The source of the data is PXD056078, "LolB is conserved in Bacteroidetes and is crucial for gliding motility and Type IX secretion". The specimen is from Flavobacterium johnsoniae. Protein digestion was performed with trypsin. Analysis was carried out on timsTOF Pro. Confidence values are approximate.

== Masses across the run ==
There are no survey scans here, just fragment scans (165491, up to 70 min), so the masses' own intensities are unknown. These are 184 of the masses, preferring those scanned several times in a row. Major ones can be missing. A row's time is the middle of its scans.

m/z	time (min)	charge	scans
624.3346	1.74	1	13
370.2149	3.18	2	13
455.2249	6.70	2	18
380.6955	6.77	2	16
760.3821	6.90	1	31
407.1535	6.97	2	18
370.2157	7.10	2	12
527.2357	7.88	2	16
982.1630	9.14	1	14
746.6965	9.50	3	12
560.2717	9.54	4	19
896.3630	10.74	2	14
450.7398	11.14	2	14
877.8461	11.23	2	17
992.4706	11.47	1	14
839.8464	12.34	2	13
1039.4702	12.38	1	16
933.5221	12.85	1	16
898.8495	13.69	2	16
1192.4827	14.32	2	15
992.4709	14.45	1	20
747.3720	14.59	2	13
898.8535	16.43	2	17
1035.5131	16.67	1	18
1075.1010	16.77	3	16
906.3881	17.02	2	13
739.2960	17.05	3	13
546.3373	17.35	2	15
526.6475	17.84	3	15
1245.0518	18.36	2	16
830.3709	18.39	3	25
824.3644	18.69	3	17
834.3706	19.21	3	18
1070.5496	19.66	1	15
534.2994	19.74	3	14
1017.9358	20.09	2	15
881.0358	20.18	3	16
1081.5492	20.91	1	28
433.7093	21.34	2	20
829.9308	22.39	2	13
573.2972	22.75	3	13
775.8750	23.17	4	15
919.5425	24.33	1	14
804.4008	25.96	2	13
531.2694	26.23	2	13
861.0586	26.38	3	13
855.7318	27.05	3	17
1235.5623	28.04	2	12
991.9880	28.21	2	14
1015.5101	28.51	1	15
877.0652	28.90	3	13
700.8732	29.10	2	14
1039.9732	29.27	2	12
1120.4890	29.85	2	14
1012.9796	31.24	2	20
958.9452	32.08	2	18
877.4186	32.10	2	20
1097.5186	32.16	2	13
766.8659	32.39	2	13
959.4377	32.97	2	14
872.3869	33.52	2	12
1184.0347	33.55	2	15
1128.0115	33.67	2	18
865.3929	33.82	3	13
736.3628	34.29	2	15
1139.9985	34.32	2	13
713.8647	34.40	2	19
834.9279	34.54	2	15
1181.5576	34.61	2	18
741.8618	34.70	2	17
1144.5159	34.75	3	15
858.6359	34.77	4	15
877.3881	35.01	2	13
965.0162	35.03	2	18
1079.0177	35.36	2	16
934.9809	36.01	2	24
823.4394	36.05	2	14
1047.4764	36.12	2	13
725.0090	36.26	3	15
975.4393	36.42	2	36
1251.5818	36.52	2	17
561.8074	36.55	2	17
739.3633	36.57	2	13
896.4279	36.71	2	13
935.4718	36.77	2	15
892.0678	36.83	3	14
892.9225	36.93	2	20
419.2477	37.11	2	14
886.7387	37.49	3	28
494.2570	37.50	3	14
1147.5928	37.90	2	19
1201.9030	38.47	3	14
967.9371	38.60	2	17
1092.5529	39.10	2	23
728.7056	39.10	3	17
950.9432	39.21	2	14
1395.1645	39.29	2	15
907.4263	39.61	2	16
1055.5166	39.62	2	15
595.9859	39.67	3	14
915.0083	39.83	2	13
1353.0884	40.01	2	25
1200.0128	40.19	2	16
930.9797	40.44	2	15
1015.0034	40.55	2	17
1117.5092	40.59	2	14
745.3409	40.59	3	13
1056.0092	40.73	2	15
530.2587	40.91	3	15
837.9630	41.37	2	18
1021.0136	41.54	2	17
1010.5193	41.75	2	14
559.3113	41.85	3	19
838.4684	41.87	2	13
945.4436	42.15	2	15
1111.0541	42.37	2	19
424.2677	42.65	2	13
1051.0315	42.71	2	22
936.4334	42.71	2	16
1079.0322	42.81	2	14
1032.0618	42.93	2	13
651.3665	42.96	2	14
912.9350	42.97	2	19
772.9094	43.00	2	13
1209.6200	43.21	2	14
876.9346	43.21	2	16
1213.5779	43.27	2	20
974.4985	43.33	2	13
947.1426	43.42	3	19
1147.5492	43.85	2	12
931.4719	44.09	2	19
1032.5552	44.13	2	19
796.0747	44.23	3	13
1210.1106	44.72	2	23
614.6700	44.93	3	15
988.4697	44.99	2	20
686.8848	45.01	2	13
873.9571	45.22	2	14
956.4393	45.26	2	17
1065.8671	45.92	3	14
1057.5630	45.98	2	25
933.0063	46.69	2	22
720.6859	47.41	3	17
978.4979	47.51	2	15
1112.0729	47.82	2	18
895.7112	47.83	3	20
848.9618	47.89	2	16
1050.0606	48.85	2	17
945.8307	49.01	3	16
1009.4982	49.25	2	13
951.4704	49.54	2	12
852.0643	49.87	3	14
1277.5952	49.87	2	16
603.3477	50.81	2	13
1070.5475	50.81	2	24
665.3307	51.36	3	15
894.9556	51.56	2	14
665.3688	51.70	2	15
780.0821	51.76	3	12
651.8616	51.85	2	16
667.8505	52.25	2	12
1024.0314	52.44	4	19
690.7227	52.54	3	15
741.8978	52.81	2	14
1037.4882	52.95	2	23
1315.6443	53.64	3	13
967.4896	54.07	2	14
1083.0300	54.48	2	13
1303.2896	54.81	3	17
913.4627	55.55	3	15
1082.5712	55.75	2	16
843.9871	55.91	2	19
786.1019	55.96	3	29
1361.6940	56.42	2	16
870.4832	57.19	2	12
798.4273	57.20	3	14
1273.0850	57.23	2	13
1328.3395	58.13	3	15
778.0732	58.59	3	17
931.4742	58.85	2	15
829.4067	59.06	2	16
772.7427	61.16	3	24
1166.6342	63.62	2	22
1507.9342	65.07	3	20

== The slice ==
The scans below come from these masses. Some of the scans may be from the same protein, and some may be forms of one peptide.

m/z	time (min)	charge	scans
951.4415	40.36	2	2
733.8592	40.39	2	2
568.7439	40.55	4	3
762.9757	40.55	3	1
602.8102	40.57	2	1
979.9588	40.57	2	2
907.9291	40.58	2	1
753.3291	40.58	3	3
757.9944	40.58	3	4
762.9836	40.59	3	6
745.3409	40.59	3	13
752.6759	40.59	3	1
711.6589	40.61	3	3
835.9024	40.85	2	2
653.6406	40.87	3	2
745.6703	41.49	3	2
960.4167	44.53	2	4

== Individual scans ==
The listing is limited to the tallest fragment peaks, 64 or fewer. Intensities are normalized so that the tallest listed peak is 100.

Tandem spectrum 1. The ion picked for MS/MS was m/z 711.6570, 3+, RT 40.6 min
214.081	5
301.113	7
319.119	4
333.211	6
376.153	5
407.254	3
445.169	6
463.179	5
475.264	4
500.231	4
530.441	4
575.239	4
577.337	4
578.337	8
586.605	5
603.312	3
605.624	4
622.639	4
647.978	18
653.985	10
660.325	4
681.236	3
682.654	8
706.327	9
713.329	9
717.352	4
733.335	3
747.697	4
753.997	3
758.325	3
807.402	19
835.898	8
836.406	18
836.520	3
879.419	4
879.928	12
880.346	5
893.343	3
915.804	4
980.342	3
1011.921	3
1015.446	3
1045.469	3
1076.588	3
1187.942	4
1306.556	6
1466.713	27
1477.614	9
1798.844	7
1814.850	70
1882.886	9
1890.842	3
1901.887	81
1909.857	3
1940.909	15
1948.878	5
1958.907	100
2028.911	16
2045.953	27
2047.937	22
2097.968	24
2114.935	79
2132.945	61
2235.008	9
Candidates, best first:
1. SSGSGSGFFDQHFSQPFSVK, secure
Identified fragments: y3 = 333.211; y5 = 577.337; y11 2+ = 660.325; y12 = 1466.713; y13 2+ = 807.402; y14 2+ = 835.898; y15 2+ = 879.419; y16 = 1814.850; y17 = 1901.887; y18 = 1958.907; y19 = 2045.953; y19 3+ = 682.654; b5 = 376.153; b6 = 463.179; y18-H2O = 1940.909; y19-NH3 = 2028.911; b3-H2O = 214.081; b4-H2O = 301.113; b6-H2O = 445.169

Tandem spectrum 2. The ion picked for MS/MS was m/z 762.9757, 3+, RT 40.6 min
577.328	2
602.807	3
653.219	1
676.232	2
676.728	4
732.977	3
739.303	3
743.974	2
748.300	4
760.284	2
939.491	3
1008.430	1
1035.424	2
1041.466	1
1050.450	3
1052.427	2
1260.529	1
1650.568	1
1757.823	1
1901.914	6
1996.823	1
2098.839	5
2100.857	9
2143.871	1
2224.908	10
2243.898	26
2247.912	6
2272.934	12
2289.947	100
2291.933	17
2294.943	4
Candidates, best first: unassigned

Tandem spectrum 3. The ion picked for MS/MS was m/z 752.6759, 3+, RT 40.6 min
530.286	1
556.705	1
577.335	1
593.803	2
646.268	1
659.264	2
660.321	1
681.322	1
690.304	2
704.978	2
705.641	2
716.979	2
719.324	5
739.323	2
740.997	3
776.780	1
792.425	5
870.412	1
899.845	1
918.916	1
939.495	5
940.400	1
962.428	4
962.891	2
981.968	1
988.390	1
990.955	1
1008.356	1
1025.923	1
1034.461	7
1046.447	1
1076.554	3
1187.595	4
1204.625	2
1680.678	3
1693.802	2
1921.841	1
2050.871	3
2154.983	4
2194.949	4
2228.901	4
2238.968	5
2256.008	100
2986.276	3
Candidates, best first:
1. TSSGSGSGFFDQHFSQPFSVK and a sodium ion in place of a proton (+21.982 Da), position not fixed by the fragments, probable
Identified fragments: y5 = 577.335; y7 = 792.425; y8 = 939.495; y9 = 1076.554; y10 = 1204.625; y16 2+ = 918.916; y17 2+ = 962.428; y18 2+ = 990.955; y19 2+ = 1034.461; y20 = 2154.983; b13 2+ = 659.264; y10-NH3 = 1187.595; y10-H2O 2+ = 593.803; y19-NH3 = 2050.871; b20-H2O 2+ = 1046.447; p = 2256.008

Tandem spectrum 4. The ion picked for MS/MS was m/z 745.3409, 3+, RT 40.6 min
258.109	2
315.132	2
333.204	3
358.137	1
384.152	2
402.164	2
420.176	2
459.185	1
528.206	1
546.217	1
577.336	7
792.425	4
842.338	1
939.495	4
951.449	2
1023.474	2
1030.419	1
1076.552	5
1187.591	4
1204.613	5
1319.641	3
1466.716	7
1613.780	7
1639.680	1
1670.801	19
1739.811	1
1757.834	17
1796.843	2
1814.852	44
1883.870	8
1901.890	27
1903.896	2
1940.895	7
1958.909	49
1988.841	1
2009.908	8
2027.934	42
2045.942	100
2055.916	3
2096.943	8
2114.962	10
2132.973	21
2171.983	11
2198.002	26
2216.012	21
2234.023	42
Against scan 3, the neutral mass is about 22.00 Da lighter. Recurring here: that scan's y5, y7, y8, y9 and y10. Shifted by that mass, divided by the ion's charge: that scan's y19 2+ to 1023.474, y20 to 2132.973.
Candidates, best first:
1. TSSGSGSGFFDQHFSQPFSVK, secure
Identified fragments: y5 = 577.336; y7 = 792.425; y8 = 939.495; y9 = 1076.552; y10 = 1204.613; y11 = 1319.641; y12 = 1466.716; y13 = 1613.780; y14 = 1670.801; y15 = 1757.834; y16 = 1814.852; y17 = 1901.890; y17 2+ = 951.449; y18 = 1958.909; y19 = 2045.942; y19 2+ = 1023.474; y20 = 2132.973; b5 = 420.176; b11 = 1030.419; b19 = 1988.841; y10-NH3 = 1187.591; y15-H2O = 1739.811; y16-H2O = 1796.843; y17-H2O = 1883.870; y18-H2O = 1940.895; y19-H2O = 2027.934; y20-H2O = 2114.962; b3-H2O = 258.109; b4-H2O = 315.132; b5-H2O = 402.164; b6-H2O = 459.185; b7-H2O = 546.217; b16-H2O = 1639.680; p = 2234.023

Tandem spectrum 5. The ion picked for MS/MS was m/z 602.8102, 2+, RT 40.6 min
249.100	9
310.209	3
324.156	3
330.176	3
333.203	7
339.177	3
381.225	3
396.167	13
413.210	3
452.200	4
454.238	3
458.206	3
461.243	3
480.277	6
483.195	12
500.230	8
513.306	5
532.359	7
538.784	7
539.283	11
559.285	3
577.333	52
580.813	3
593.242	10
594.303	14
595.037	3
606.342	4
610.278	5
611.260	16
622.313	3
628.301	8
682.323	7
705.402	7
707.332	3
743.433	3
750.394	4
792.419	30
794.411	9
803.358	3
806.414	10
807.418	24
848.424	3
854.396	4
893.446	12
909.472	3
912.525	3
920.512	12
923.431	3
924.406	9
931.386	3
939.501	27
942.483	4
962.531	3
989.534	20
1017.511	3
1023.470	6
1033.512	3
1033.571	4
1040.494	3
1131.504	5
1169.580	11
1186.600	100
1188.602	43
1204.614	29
Relative to scan 4, this peptide measures about 1029.40 Da lighter. Shared peaks include scan 4's y5, y7 and y8.
Candidates, best first:
1. QHFSQPFSVK, secure
Identified fragments: y4 = 480.277; y5 = 577.333; y6 = 705.402; y7 = 792.419; y8 = 939.501; y9 2+ = 538.784; b4 = 500.230; b5 = 628.301; y8-H2O 2+ = 461.243; b2-NH3 = 249.100; b3-NH3 = 396.167; b4-NH3 = 483.195; b5-H2O = 610.278; b5-NH3 = 611.260; b6-H2O = 707.332; b7-H2O = 854.396; b9-H2O = 1040.494; p-NH3 2+ = 594.303; p = 1204.614

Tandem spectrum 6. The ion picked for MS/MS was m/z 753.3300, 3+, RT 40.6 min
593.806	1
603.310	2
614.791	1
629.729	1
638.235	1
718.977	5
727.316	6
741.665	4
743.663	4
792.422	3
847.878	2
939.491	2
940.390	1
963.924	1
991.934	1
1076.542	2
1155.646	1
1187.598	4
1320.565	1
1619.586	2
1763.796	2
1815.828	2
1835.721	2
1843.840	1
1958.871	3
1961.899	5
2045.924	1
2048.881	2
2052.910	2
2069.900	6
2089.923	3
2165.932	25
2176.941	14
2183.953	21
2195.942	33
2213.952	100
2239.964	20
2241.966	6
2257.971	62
Candidates, best first:
1. TSSGSGSGFFDQHFSQPFSVK and an aluminium ion in place of three protons (+23.958 Da), position not fixed by the fragments, uncertain
Identified fragments: y7 = 792.422; y8 = 939.491; y9 = 1076.542; y14 2+ = 847.878; y18 2+ = 991.934; y19 = 2069.900; y10-H2O 2+ = 593.806; p = 2257.971

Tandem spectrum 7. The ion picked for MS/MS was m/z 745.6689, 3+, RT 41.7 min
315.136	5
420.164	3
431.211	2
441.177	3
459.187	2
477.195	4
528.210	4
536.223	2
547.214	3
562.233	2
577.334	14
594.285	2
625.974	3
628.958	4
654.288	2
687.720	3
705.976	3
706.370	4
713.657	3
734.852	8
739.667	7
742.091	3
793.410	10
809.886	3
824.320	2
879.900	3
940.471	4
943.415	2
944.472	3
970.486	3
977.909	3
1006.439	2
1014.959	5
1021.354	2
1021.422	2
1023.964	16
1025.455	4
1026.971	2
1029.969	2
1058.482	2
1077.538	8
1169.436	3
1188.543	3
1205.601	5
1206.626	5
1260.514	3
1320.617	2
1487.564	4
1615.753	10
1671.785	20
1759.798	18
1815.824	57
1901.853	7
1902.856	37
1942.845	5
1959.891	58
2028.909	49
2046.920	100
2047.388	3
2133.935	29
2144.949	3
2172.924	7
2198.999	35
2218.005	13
Against scan 4, this peptide measures about 0.98 Da heavier. Recurring here: scan 4's y5. Shifted by that mass: that scan's y7 to 793.410, y8 to 940.471, y9 to 1077.538, y10 to 1205.601, y11 to 1320.617.
Candidates, best first:
1. TSSGSGSGFFDQHFSQ(deam)PFSVK, secure
Identified fragments: y5 = 577.334; y6 = 706.370; y7 = 793.410; y8 = 940.471; y9 = 1077.538; y10 = 1205.601; y11 = 1320.617; y14 = 1671.785; y15 2+ = 879.900; y16 = 1815.824; y17 = 1902.856; y18 = 1959.891; y19 = 2046.920; y19 2+ = 1023.964; y20 = 2133.935; b6 = 477.195; y10-H2O 2+ = 594.285; y17-NH3 2+ = 943.415; y18-NH3 = 1942.845; y19-H2O = 2028.909; y19-H2O 2+ = 1014.959; y20-H2O 2+ = 1058.482; b4-H2O = 315.136; b6-H2O = 459.187; p-H2O 3+ = 739.667

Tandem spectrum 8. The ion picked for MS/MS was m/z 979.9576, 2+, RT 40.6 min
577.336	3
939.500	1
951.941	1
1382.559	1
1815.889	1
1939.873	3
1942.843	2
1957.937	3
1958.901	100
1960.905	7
Candidates, best first:
1. GSGSGFFDQHFSQPFSVK, uncertain
Identified fragments: y5 = 577.336; y8 = 939.500; b13 = 1382.559; p = 1958.901

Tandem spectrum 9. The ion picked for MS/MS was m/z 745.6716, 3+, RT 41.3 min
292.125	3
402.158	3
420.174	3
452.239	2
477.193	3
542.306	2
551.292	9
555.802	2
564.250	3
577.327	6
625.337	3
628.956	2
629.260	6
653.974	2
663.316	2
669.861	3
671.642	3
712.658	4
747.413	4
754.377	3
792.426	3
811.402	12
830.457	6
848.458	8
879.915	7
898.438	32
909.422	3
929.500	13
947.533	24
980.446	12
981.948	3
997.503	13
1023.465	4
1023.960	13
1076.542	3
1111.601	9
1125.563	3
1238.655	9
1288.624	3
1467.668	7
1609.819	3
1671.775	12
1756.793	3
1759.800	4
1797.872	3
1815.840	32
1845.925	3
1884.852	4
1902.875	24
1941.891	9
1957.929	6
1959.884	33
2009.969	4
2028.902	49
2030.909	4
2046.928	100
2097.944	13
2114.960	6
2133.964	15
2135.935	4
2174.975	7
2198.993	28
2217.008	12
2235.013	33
Same precursor as scan 7 and at about the same time. A modification may sit on another residue here, which would move the fragments between the two sites. Recurring here: that scan's y14, y15 2+, y16, y17, y18, y19, y19 2+ and y20.
Candidates, best first:
1. TSSGSGSGFFDQ(deam)HFSQPFSVK, probable
Identified fragments: y5 = 577.327; y7 = 792.426; y9 = 1076.542; y12 = 1467.668; y14 = 1671.775; y15 2+ = 879.915; y16 = 1815.840; y17 = 1902.875; y18 = 1959.884; y18 2+ = 980.446; y19 = 2046.928; y19 2+ = 1023.960; y20 = 2133.964; b5 = 420.174; b6 = 477.193; y17-H2O = 1884.852; y18-H2O = 1941.891; y19-H2O = 2028.902; b5-H2O = 402.158

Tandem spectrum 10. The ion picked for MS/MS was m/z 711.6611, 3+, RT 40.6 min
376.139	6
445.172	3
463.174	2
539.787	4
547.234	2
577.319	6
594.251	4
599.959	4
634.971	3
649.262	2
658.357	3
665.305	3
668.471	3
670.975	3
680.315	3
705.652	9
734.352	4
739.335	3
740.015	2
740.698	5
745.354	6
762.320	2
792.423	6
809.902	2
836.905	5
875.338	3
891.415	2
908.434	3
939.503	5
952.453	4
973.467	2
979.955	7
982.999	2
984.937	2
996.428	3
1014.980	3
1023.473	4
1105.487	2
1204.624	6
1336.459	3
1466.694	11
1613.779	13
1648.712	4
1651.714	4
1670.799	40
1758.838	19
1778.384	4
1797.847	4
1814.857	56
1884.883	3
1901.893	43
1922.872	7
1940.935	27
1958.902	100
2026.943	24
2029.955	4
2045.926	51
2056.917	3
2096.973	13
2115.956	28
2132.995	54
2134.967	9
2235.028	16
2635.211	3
Same precursor as scan 1 and at about the same time. The peaks in common include scan 1's b6, y12, y16, y17, y18 and y19.
Candidates, best first:
1. SSGSGSGFFDQHFSQPFSVK, secure
Identified fragments: y7 = 792.423; y8 = 939.503; y10 = 1204.624; y12 = 1466.694; y13 = 1613.779; y14 = 1670.799; y16 = 1814.857; y17 = 1901.893; y18 = 1958.902; y18 2+ = 979.955; y19 = 2045.926; y19 2+ = 1023.473; b5 = 376.139; b6 = 463.174; y16-NH3 = 1797.847; y17-NH3 = 1884.883; b6-H2O = 445.172; b8-H2O = 649.262; b19-H2O 2+ = 984.937; p-H2O 3+ = 705.652

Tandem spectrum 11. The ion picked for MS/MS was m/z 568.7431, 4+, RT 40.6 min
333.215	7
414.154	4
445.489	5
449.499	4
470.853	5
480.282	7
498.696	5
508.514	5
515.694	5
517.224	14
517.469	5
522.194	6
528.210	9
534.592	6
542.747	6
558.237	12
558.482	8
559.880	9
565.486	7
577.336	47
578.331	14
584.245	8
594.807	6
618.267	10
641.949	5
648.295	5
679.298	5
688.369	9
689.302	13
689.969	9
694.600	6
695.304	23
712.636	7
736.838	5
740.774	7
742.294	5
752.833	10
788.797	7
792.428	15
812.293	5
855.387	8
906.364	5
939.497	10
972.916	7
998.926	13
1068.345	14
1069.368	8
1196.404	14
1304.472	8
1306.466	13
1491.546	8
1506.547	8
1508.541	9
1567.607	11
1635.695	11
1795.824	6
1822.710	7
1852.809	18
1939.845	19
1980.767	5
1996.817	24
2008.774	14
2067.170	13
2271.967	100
Compared with scan 4, the neutral mass is about 37.94 Da heavier. Shared peaks include that scan's y5, y7 and y8. Moved by the same mass: that scan's b11 to 1068.345, y16 to 1852.809, y17 to 1939.845, y18 to 1996.817.
Candidates, best first:
1. TSSGSGSGFFDQHFSQPFSVK with a calcium ion in place of two protons (+37.947 Da) (unlocalised), probable
Identified fragments: y3 = 333.215; y4 = 480.282; y5 = 577.336; y7 = 792.428; y8 = 939.497; y11 2+ = 679.298; y12 2+ = 752.833; y16 = 1852.809; y16 3+ = 618.267; y17 = 1939.845; y18 = 1996.817; y18 2+ = 998.926; y19 3+ = 695.304; b11 = 1068.345; b12 = 1196.404; b14 2+ = 740.774; b15 = 1567.607; y6-NH3 = 688.369; b19-H2O = 2008.774; p = 2271.967

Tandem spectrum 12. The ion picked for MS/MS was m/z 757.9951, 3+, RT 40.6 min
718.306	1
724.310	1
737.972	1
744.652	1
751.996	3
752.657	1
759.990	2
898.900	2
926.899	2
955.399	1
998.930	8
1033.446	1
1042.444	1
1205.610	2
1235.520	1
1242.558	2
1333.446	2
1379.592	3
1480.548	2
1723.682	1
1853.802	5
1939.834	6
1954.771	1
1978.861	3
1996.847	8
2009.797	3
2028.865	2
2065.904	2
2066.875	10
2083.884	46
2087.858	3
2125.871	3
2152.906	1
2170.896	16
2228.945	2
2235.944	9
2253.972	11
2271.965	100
Candidates, best first:
1. TSSGSGSGFFDQHFSQPFSVK, carrying a calcium ion in place of two protons (+37.947 Da) at an undetermined site, uncertain
Identified fragments: y16 2+ = 926.899; y17 = 1939.834; y18 = 1996.847; y18 2+ = 998.930; y19 = 2083.884; y19 2+ = 1042.444; y20 = 2170.896; y20 3+ = 724.310; b14 = 1480.548; b20 = 2125.871; y18-H2O = 1978.861; y19-NH3 = 2066.875; y19-H2O 2+ = 1033.446; y20-H2O = 2152.906; p-H2O 3+ = 751.996; p = 2271.965

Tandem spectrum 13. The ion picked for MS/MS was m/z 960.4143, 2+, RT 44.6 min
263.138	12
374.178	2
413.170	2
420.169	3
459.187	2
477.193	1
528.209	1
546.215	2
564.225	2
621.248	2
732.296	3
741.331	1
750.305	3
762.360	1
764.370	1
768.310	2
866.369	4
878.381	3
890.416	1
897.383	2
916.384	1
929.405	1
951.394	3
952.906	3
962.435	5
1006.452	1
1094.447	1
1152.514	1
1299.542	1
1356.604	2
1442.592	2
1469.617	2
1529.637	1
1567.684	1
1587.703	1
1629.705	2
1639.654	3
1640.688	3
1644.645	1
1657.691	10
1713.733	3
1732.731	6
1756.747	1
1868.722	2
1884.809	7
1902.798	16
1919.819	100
Compared with scan 4, the neutral mass is about 314.19 Da lighter. Recurring here: scan 4's b5. Moved by the same mass: that scan's y9 to 762.360 (y6 here), y10 to 890.416 (y7 here), y12 to 1152.514 (y9 here), y14 to 1356.604 (y11 here), y17 to 1587.703 (y14 here).
Candidates, best first:
1. TSSGSGSGFFDQHFSQPF, secure
Identified fragments: y2 = 263.138; y6 = 762.360; y7 = 890.416; y9 = 1152.514; y11 = 1356.604; y14 = 1587.703; y16 2+ = 866.369; b5 = 420.169; b6 = 477.193; b7 = 564.225; b8 = 621.248; b9 = 768.310; b14 = 1442.592; b15 = 1529.637; b16 = 1657.691; y3-NH3 = 374.178; y16-H2O = 1713.733; b6-H2O = 459.187; b7-H2O = 546.215; b9-H2O = 750.305; b10-H2O = 897.383; b16-H2O = 1639.654; b16-NH3 = 1640.688; p-H2O 2+ = 951.394; p = 1919.819

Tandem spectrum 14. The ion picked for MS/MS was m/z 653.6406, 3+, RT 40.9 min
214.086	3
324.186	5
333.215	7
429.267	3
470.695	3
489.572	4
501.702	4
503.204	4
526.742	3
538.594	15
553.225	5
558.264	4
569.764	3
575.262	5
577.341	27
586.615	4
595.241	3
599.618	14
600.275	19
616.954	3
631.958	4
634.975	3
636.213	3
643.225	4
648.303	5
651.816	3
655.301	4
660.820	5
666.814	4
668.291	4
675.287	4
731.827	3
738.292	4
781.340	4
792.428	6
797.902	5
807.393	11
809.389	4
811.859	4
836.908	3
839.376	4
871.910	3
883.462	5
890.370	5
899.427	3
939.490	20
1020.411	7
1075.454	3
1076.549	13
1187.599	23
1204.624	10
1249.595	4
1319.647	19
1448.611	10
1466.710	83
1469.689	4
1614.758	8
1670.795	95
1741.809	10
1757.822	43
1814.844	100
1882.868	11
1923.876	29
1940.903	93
Relative to scan 1, the neutral mass is about 174.05 Da lighter. The peaks in common include scan 1's y3, y5, y12, y13 2+ and y16.
Candidates, best first:
1. GSGSGFFDQHFSQPFSVK, secure
Identified fragments: y3 = 333.215; y5 = 577.341; y7 = 792.428; y8 = 939.490; y9 = 1076.549; y10 = 1204.624; y11 = 1319.647; y12 = 1466.710; y13 2+ = 807.393; y14 = 1670.795; y15 = 1757.822; y15 3+ = 586.615; y16 = 1814.844; b10 = 1020.411; y10-NH3 = 1187.599; y11-NH3 2+ = 651.816; y16-NH3 2+ = 899.427; b10-H2O 2+ = 501.702

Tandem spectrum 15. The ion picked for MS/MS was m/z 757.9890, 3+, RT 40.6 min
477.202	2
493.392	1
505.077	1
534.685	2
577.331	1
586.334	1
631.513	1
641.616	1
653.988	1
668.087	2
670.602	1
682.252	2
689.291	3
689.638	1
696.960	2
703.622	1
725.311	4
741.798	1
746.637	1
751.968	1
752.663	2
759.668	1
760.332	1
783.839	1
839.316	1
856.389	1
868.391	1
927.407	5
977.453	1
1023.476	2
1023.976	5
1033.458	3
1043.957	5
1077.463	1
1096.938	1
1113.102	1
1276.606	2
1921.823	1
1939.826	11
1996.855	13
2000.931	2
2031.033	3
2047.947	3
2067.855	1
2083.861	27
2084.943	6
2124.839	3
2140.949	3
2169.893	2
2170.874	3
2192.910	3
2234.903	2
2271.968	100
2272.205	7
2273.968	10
Candidates, best first:
1. TSSGSGSGFFDQHFSQPFSVK and a calcium ion in place of two protons (+37.947 Da), position not fixed by the fragments, uncertain
Identified fragments: y5 = 577.331; y17 = 1939.826; y18 = 1996.855; y19 = 2083.861; y20 = 2170.874; b6 = 477.202; y17-H2O = 1921.823; y19-H2O 2+ = 1033.458; y20-NH3 2+ = 1077.463; b16-H2O 2+ = 839.316; p = 2271.968

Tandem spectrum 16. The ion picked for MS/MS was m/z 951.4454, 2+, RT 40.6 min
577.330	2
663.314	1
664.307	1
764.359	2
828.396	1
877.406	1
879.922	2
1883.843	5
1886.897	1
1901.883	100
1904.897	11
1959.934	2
Candidates, best first:
1. SGSGFFDQHFSQPFSVK, uncertain
Identified fragments: y5 = 577.330; p = 1901.883

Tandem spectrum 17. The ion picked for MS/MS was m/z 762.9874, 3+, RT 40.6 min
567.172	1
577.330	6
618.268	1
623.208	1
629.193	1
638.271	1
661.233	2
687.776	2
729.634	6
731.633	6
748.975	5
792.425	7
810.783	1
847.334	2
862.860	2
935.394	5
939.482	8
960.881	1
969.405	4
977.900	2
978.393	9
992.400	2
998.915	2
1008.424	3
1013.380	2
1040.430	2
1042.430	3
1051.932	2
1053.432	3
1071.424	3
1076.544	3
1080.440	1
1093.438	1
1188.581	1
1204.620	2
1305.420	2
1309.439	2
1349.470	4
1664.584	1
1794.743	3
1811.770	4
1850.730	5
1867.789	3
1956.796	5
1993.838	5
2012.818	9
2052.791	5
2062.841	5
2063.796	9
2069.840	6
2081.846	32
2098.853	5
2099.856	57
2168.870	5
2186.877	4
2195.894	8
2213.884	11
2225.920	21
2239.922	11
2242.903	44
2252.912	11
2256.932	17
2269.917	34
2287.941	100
Candidates, best first:
1. TSSGSGSGFFDQHFSQPFSVK, carrying an iron(III) ion in place of three protons (+52.911 Da) at an undetermined site, uncertain
Identified fragments: y5 = 577.330; y7 = 792.425; y8 = 939.482; y9 = 1076.544; y10 = 1204.620; y16 = 1867.789; y17 2+ = 977.900; y19 = 2098.853; y20 2+ = 1093.438; y16-NH3 = 1850.730; y17-NH3 2+ = 969.405; y18-H2O = 1993.838; y19-NH3 = 2081.846; y20-NH3 = 2168.870

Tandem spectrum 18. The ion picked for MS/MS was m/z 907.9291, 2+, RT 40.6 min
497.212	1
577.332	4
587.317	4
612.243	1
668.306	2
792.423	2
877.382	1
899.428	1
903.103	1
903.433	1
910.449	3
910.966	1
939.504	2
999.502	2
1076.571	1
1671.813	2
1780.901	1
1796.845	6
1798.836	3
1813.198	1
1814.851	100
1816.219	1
Relative to scan 14, this peptide measures about 144.06 Da lighter. The peaks in common include that scan's y5, y7, y8 and y9.
Candidates, best first:
1. GSGFFDQHFSQPFSVK, probable
Identified fragments: y5 = 577.332; y7 = 792.423; y8 = 939.504; y9 = 1076.571; p-NH3 2+ = 899.428; p = 1814.851

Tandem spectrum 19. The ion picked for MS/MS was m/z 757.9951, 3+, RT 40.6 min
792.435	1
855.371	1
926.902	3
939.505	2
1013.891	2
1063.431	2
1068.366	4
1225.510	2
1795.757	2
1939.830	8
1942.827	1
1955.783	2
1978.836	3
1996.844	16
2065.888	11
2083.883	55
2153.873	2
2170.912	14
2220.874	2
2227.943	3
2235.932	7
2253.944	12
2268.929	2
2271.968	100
Compared with scan 4, the neutral mass is about 37.96 Da heavier. The peaks in common include that scan's y7 and y8. Moved by the same mass: that scan's b11 to 1068.366, y17 to 1939.830, y18 to 1996.844, y19 to 2083.883, y20 to 2170.912.
Candidates, best first:
1. TSSGSGSGFFDQHFSQPFSVK with a potassium ion in place of a proton (+37.956 Da) (unlocalised), probable
Identified fragments: y7 = 792.435; y8 = 939.505; y15 = 1795.757; y16 2+ = 926.902; y17 = 1939.830; y18 = 1996.844; y19 = 2083.883; y20 = 2170.912; b11 = 1068.366; b19 2+ = 1013.891; b20 2+ = 1063.431; y18-H2O = 1978.836; y19-H2O = 2065.888; y20-NH3 = 2153.873; p = 2271.968

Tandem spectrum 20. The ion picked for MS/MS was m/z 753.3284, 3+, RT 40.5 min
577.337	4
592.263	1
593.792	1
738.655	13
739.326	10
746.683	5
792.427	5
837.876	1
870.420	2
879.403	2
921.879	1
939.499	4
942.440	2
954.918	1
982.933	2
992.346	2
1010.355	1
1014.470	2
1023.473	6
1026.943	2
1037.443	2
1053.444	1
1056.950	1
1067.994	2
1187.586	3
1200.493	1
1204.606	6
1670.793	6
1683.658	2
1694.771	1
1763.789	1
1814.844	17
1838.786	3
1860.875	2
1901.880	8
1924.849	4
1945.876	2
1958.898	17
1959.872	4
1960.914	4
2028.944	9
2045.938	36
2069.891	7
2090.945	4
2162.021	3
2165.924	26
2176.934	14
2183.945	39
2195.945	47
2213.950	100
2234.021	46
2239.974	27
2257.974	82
Candidates, best first: unassigned

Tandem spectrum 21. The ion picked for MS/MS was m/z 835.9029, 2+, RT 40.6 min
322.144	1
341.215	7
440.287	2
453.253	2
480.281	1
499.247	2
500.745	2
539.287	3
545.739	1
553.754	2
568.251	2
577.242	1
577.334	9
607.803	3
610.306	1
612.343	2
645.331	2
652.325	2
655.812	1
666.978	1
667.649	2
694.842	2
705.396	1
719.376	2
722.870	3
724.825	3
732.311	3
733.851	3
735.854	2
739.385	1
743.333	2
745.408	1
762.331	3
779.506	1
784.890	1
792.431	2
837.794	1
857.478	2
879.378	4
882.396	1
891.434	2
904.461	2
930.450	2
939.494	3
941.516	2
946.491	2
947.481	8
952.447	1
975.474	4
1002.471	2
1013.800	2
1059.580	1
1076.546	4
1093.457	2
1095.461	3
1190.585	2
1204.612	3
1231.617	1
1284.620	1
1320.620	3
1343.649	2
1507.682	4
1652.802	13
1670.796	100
Against scan 18, the neutral mass is about 144.05 Da lighter. Shared peaks include that scan's y5, y7 and y8.
Candidates, best first:
1. GFFDQHFSQPFSVK, secure
Identified fragments: y4 = 480.281; y5 = 577.334; y6 = 705.396; y7 = 792.431; y8 = 939.494; y9 = 1076.546; y10 = 1204.612; y12 2+ = 733.851; b6 = 732.311; b7 = 879.378; b5-H2O = 577.242; p = 1670.796

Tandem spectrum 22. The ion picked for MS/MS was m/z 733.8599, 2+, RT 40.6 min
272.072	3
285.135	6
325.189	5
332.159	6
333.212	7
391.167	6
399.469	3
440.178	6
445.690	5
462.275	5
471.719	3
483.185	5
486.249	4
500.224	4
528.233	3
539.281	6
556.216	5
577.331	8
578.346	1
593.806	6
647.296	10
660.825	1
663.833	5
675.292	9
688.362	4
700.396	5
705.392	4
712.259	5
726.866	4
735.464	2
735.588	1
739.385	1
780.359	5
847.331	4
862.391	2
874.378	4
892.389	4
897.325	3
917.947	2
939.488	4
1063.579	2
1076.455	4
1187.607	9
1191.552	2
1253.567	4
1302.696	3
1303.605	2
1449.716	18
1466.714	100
Relative to scan 21, this peptide measures about 204.09 Da lighter. The peaks in common include that scan's y5, y6 and y8. Moved by the same mass: scan 21's b7 to 675.292 (b5 here).
Candidates, best first:
1. FDQHFSQPFSVK, secure
Identified fragments: y3 = 333.212; y5 = 577.331; y6 = 705.392; y8 = 939.488; b5 = 675.292; b7 2+ = 445.690; y4-H2O = 462.275; y6-NH3 = 688.362; y10-H2O 2+ = 593.806; a5 = 647.296; internal PFS = 332.159; internal QHFS = 500.224

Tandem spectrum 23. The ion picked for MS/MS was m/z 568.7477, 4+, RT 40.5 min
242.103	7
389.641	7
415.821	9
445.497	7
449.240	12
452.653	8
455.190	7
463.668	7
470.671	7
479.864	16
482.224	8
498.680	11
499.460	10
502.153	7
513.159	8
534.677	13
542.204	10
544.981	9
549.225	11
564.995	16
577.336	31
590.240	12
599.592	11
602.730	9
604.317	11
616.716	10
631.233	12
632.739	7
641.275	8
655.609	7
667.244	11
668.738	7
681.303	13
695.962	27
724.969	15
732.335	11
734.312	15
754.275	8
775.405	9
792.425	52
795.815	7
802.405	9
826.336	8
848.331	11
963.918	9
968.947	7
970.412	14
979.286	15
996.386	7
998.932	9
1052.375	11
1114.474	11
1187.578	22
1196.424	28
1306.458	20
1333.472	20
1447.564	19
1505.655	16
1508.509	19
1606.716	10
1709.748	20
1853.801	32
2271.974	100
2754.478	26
Candidates, best first:
1. TSSGSGSGFFDQHFSQPFSVK, carrying a potassium ion in place of a proton (+37.956 Da) at an undetermined site, uncertain
Identified fragments: y5 = 577.336; y7 = 792.425; y17 2+ = 970.412; y18 2+ = 998.932; b12 = 1196.424; b13 = 1333.472; b13 2+ = 667.244; b16 2+ = 848.331; y7-NH3 = 775.405; y10-NH3 = 1187.578; p = 2271.974

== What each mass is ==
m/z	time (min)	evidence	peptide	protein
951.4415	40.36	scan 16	SGSGFFDQHFSQPFSVK (uncertain)	OmpA/MotB domain protein (A5FM39), if the peptide is right
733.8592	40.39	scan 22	FDQHFSQPFSVK	OmpA/MotB domain protein (A5FM39)
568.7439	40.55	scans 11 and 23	TSSGSGSGFFDQHFSQPFSVK with a calcium ion in place of two protons (+37.947 Da); the site is not settled	OmpA/MotB domain protein (A5FM39)
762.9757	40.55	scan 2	unassigned	-
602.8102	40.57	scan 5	QHFSQPFSVK	OmpA/MotB domain protein (A5FM39)
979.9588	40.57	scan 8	GSGSGFFDQHFSQPFSVK (uncertain)	OmpA/MotB domain protein (A5FM39), if the peptide is right
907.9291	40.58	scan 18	GSGFFDQHFSQPFSVK	OmpA/MotB domain protein (A5FM39)
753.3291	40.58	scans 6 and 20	TSSGSGSGFFDQHFSQPFSVK plus an aluminium ion in place of three protons (+23.958 Da), site not determined (only a guess)	OmpA/MotB domain protein (A5FM39), if the peptide is right
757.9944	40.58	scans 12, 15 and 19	TSSGSGSGFFDQHFSQPFSVK, carrying a potassium ion in place of a proton (+37.956 Da) at an undetermined site	OmpA/MotB domain protein (A5FM39)
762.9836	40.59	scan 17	TSSGSGSGFFDQHFSQPFSVK, carrying an iron(III) ion in place of three protons (+52.911 Da) at an undetermined site (only a guess)	OmpA/MotB domain protein (A5FM39), if the peptide is right
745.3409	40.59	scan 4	TSSGSGSGFFDQHFSQPFSVK	OmpA/MotB domain protein (A5FM39)
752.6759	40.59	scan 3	TSSGSGSGFFDQHFSQPFSVK, carrying a sodium ion in place of a proton (+21.982 Da) at an undetermined site	OmpA/MotB domain protein (A5FM39)
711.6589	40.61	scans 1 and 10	SSGSGSGFFDQHFSQPFSVK	OmpA/MotB domain protein (A5FM39)
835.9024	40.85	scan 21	GFFDQHFSQPFSVK	OmpA/MotB domain protein (A5FM39)
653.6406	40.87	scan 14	GSGSGFFDQHFSQPFSVK	OmpA/MotB domain protein (A5FM39)
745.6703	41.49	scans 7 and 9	TSSGSGSGFFDQHFSQ(deam)PFSVK	OmpA/MotB domain protein (A5FM39)
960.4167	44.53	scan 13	TSSGSGSGFFDQHFSQPF	OmpA/MotB domain protein (A5FM39)

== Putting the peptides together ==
- Scans 1, 3, 4, 5, 7, 9, 10, 11, 13, 14, 18, 19, 21 and 22: 8 peptides of OmpA/MotB domain protein (Fjoh_0697, A5FM39). These scans cover residues 41-61 of its 487 residues. Scans 6, 8, 12, 15, 16, 17 and 23 may belong here too.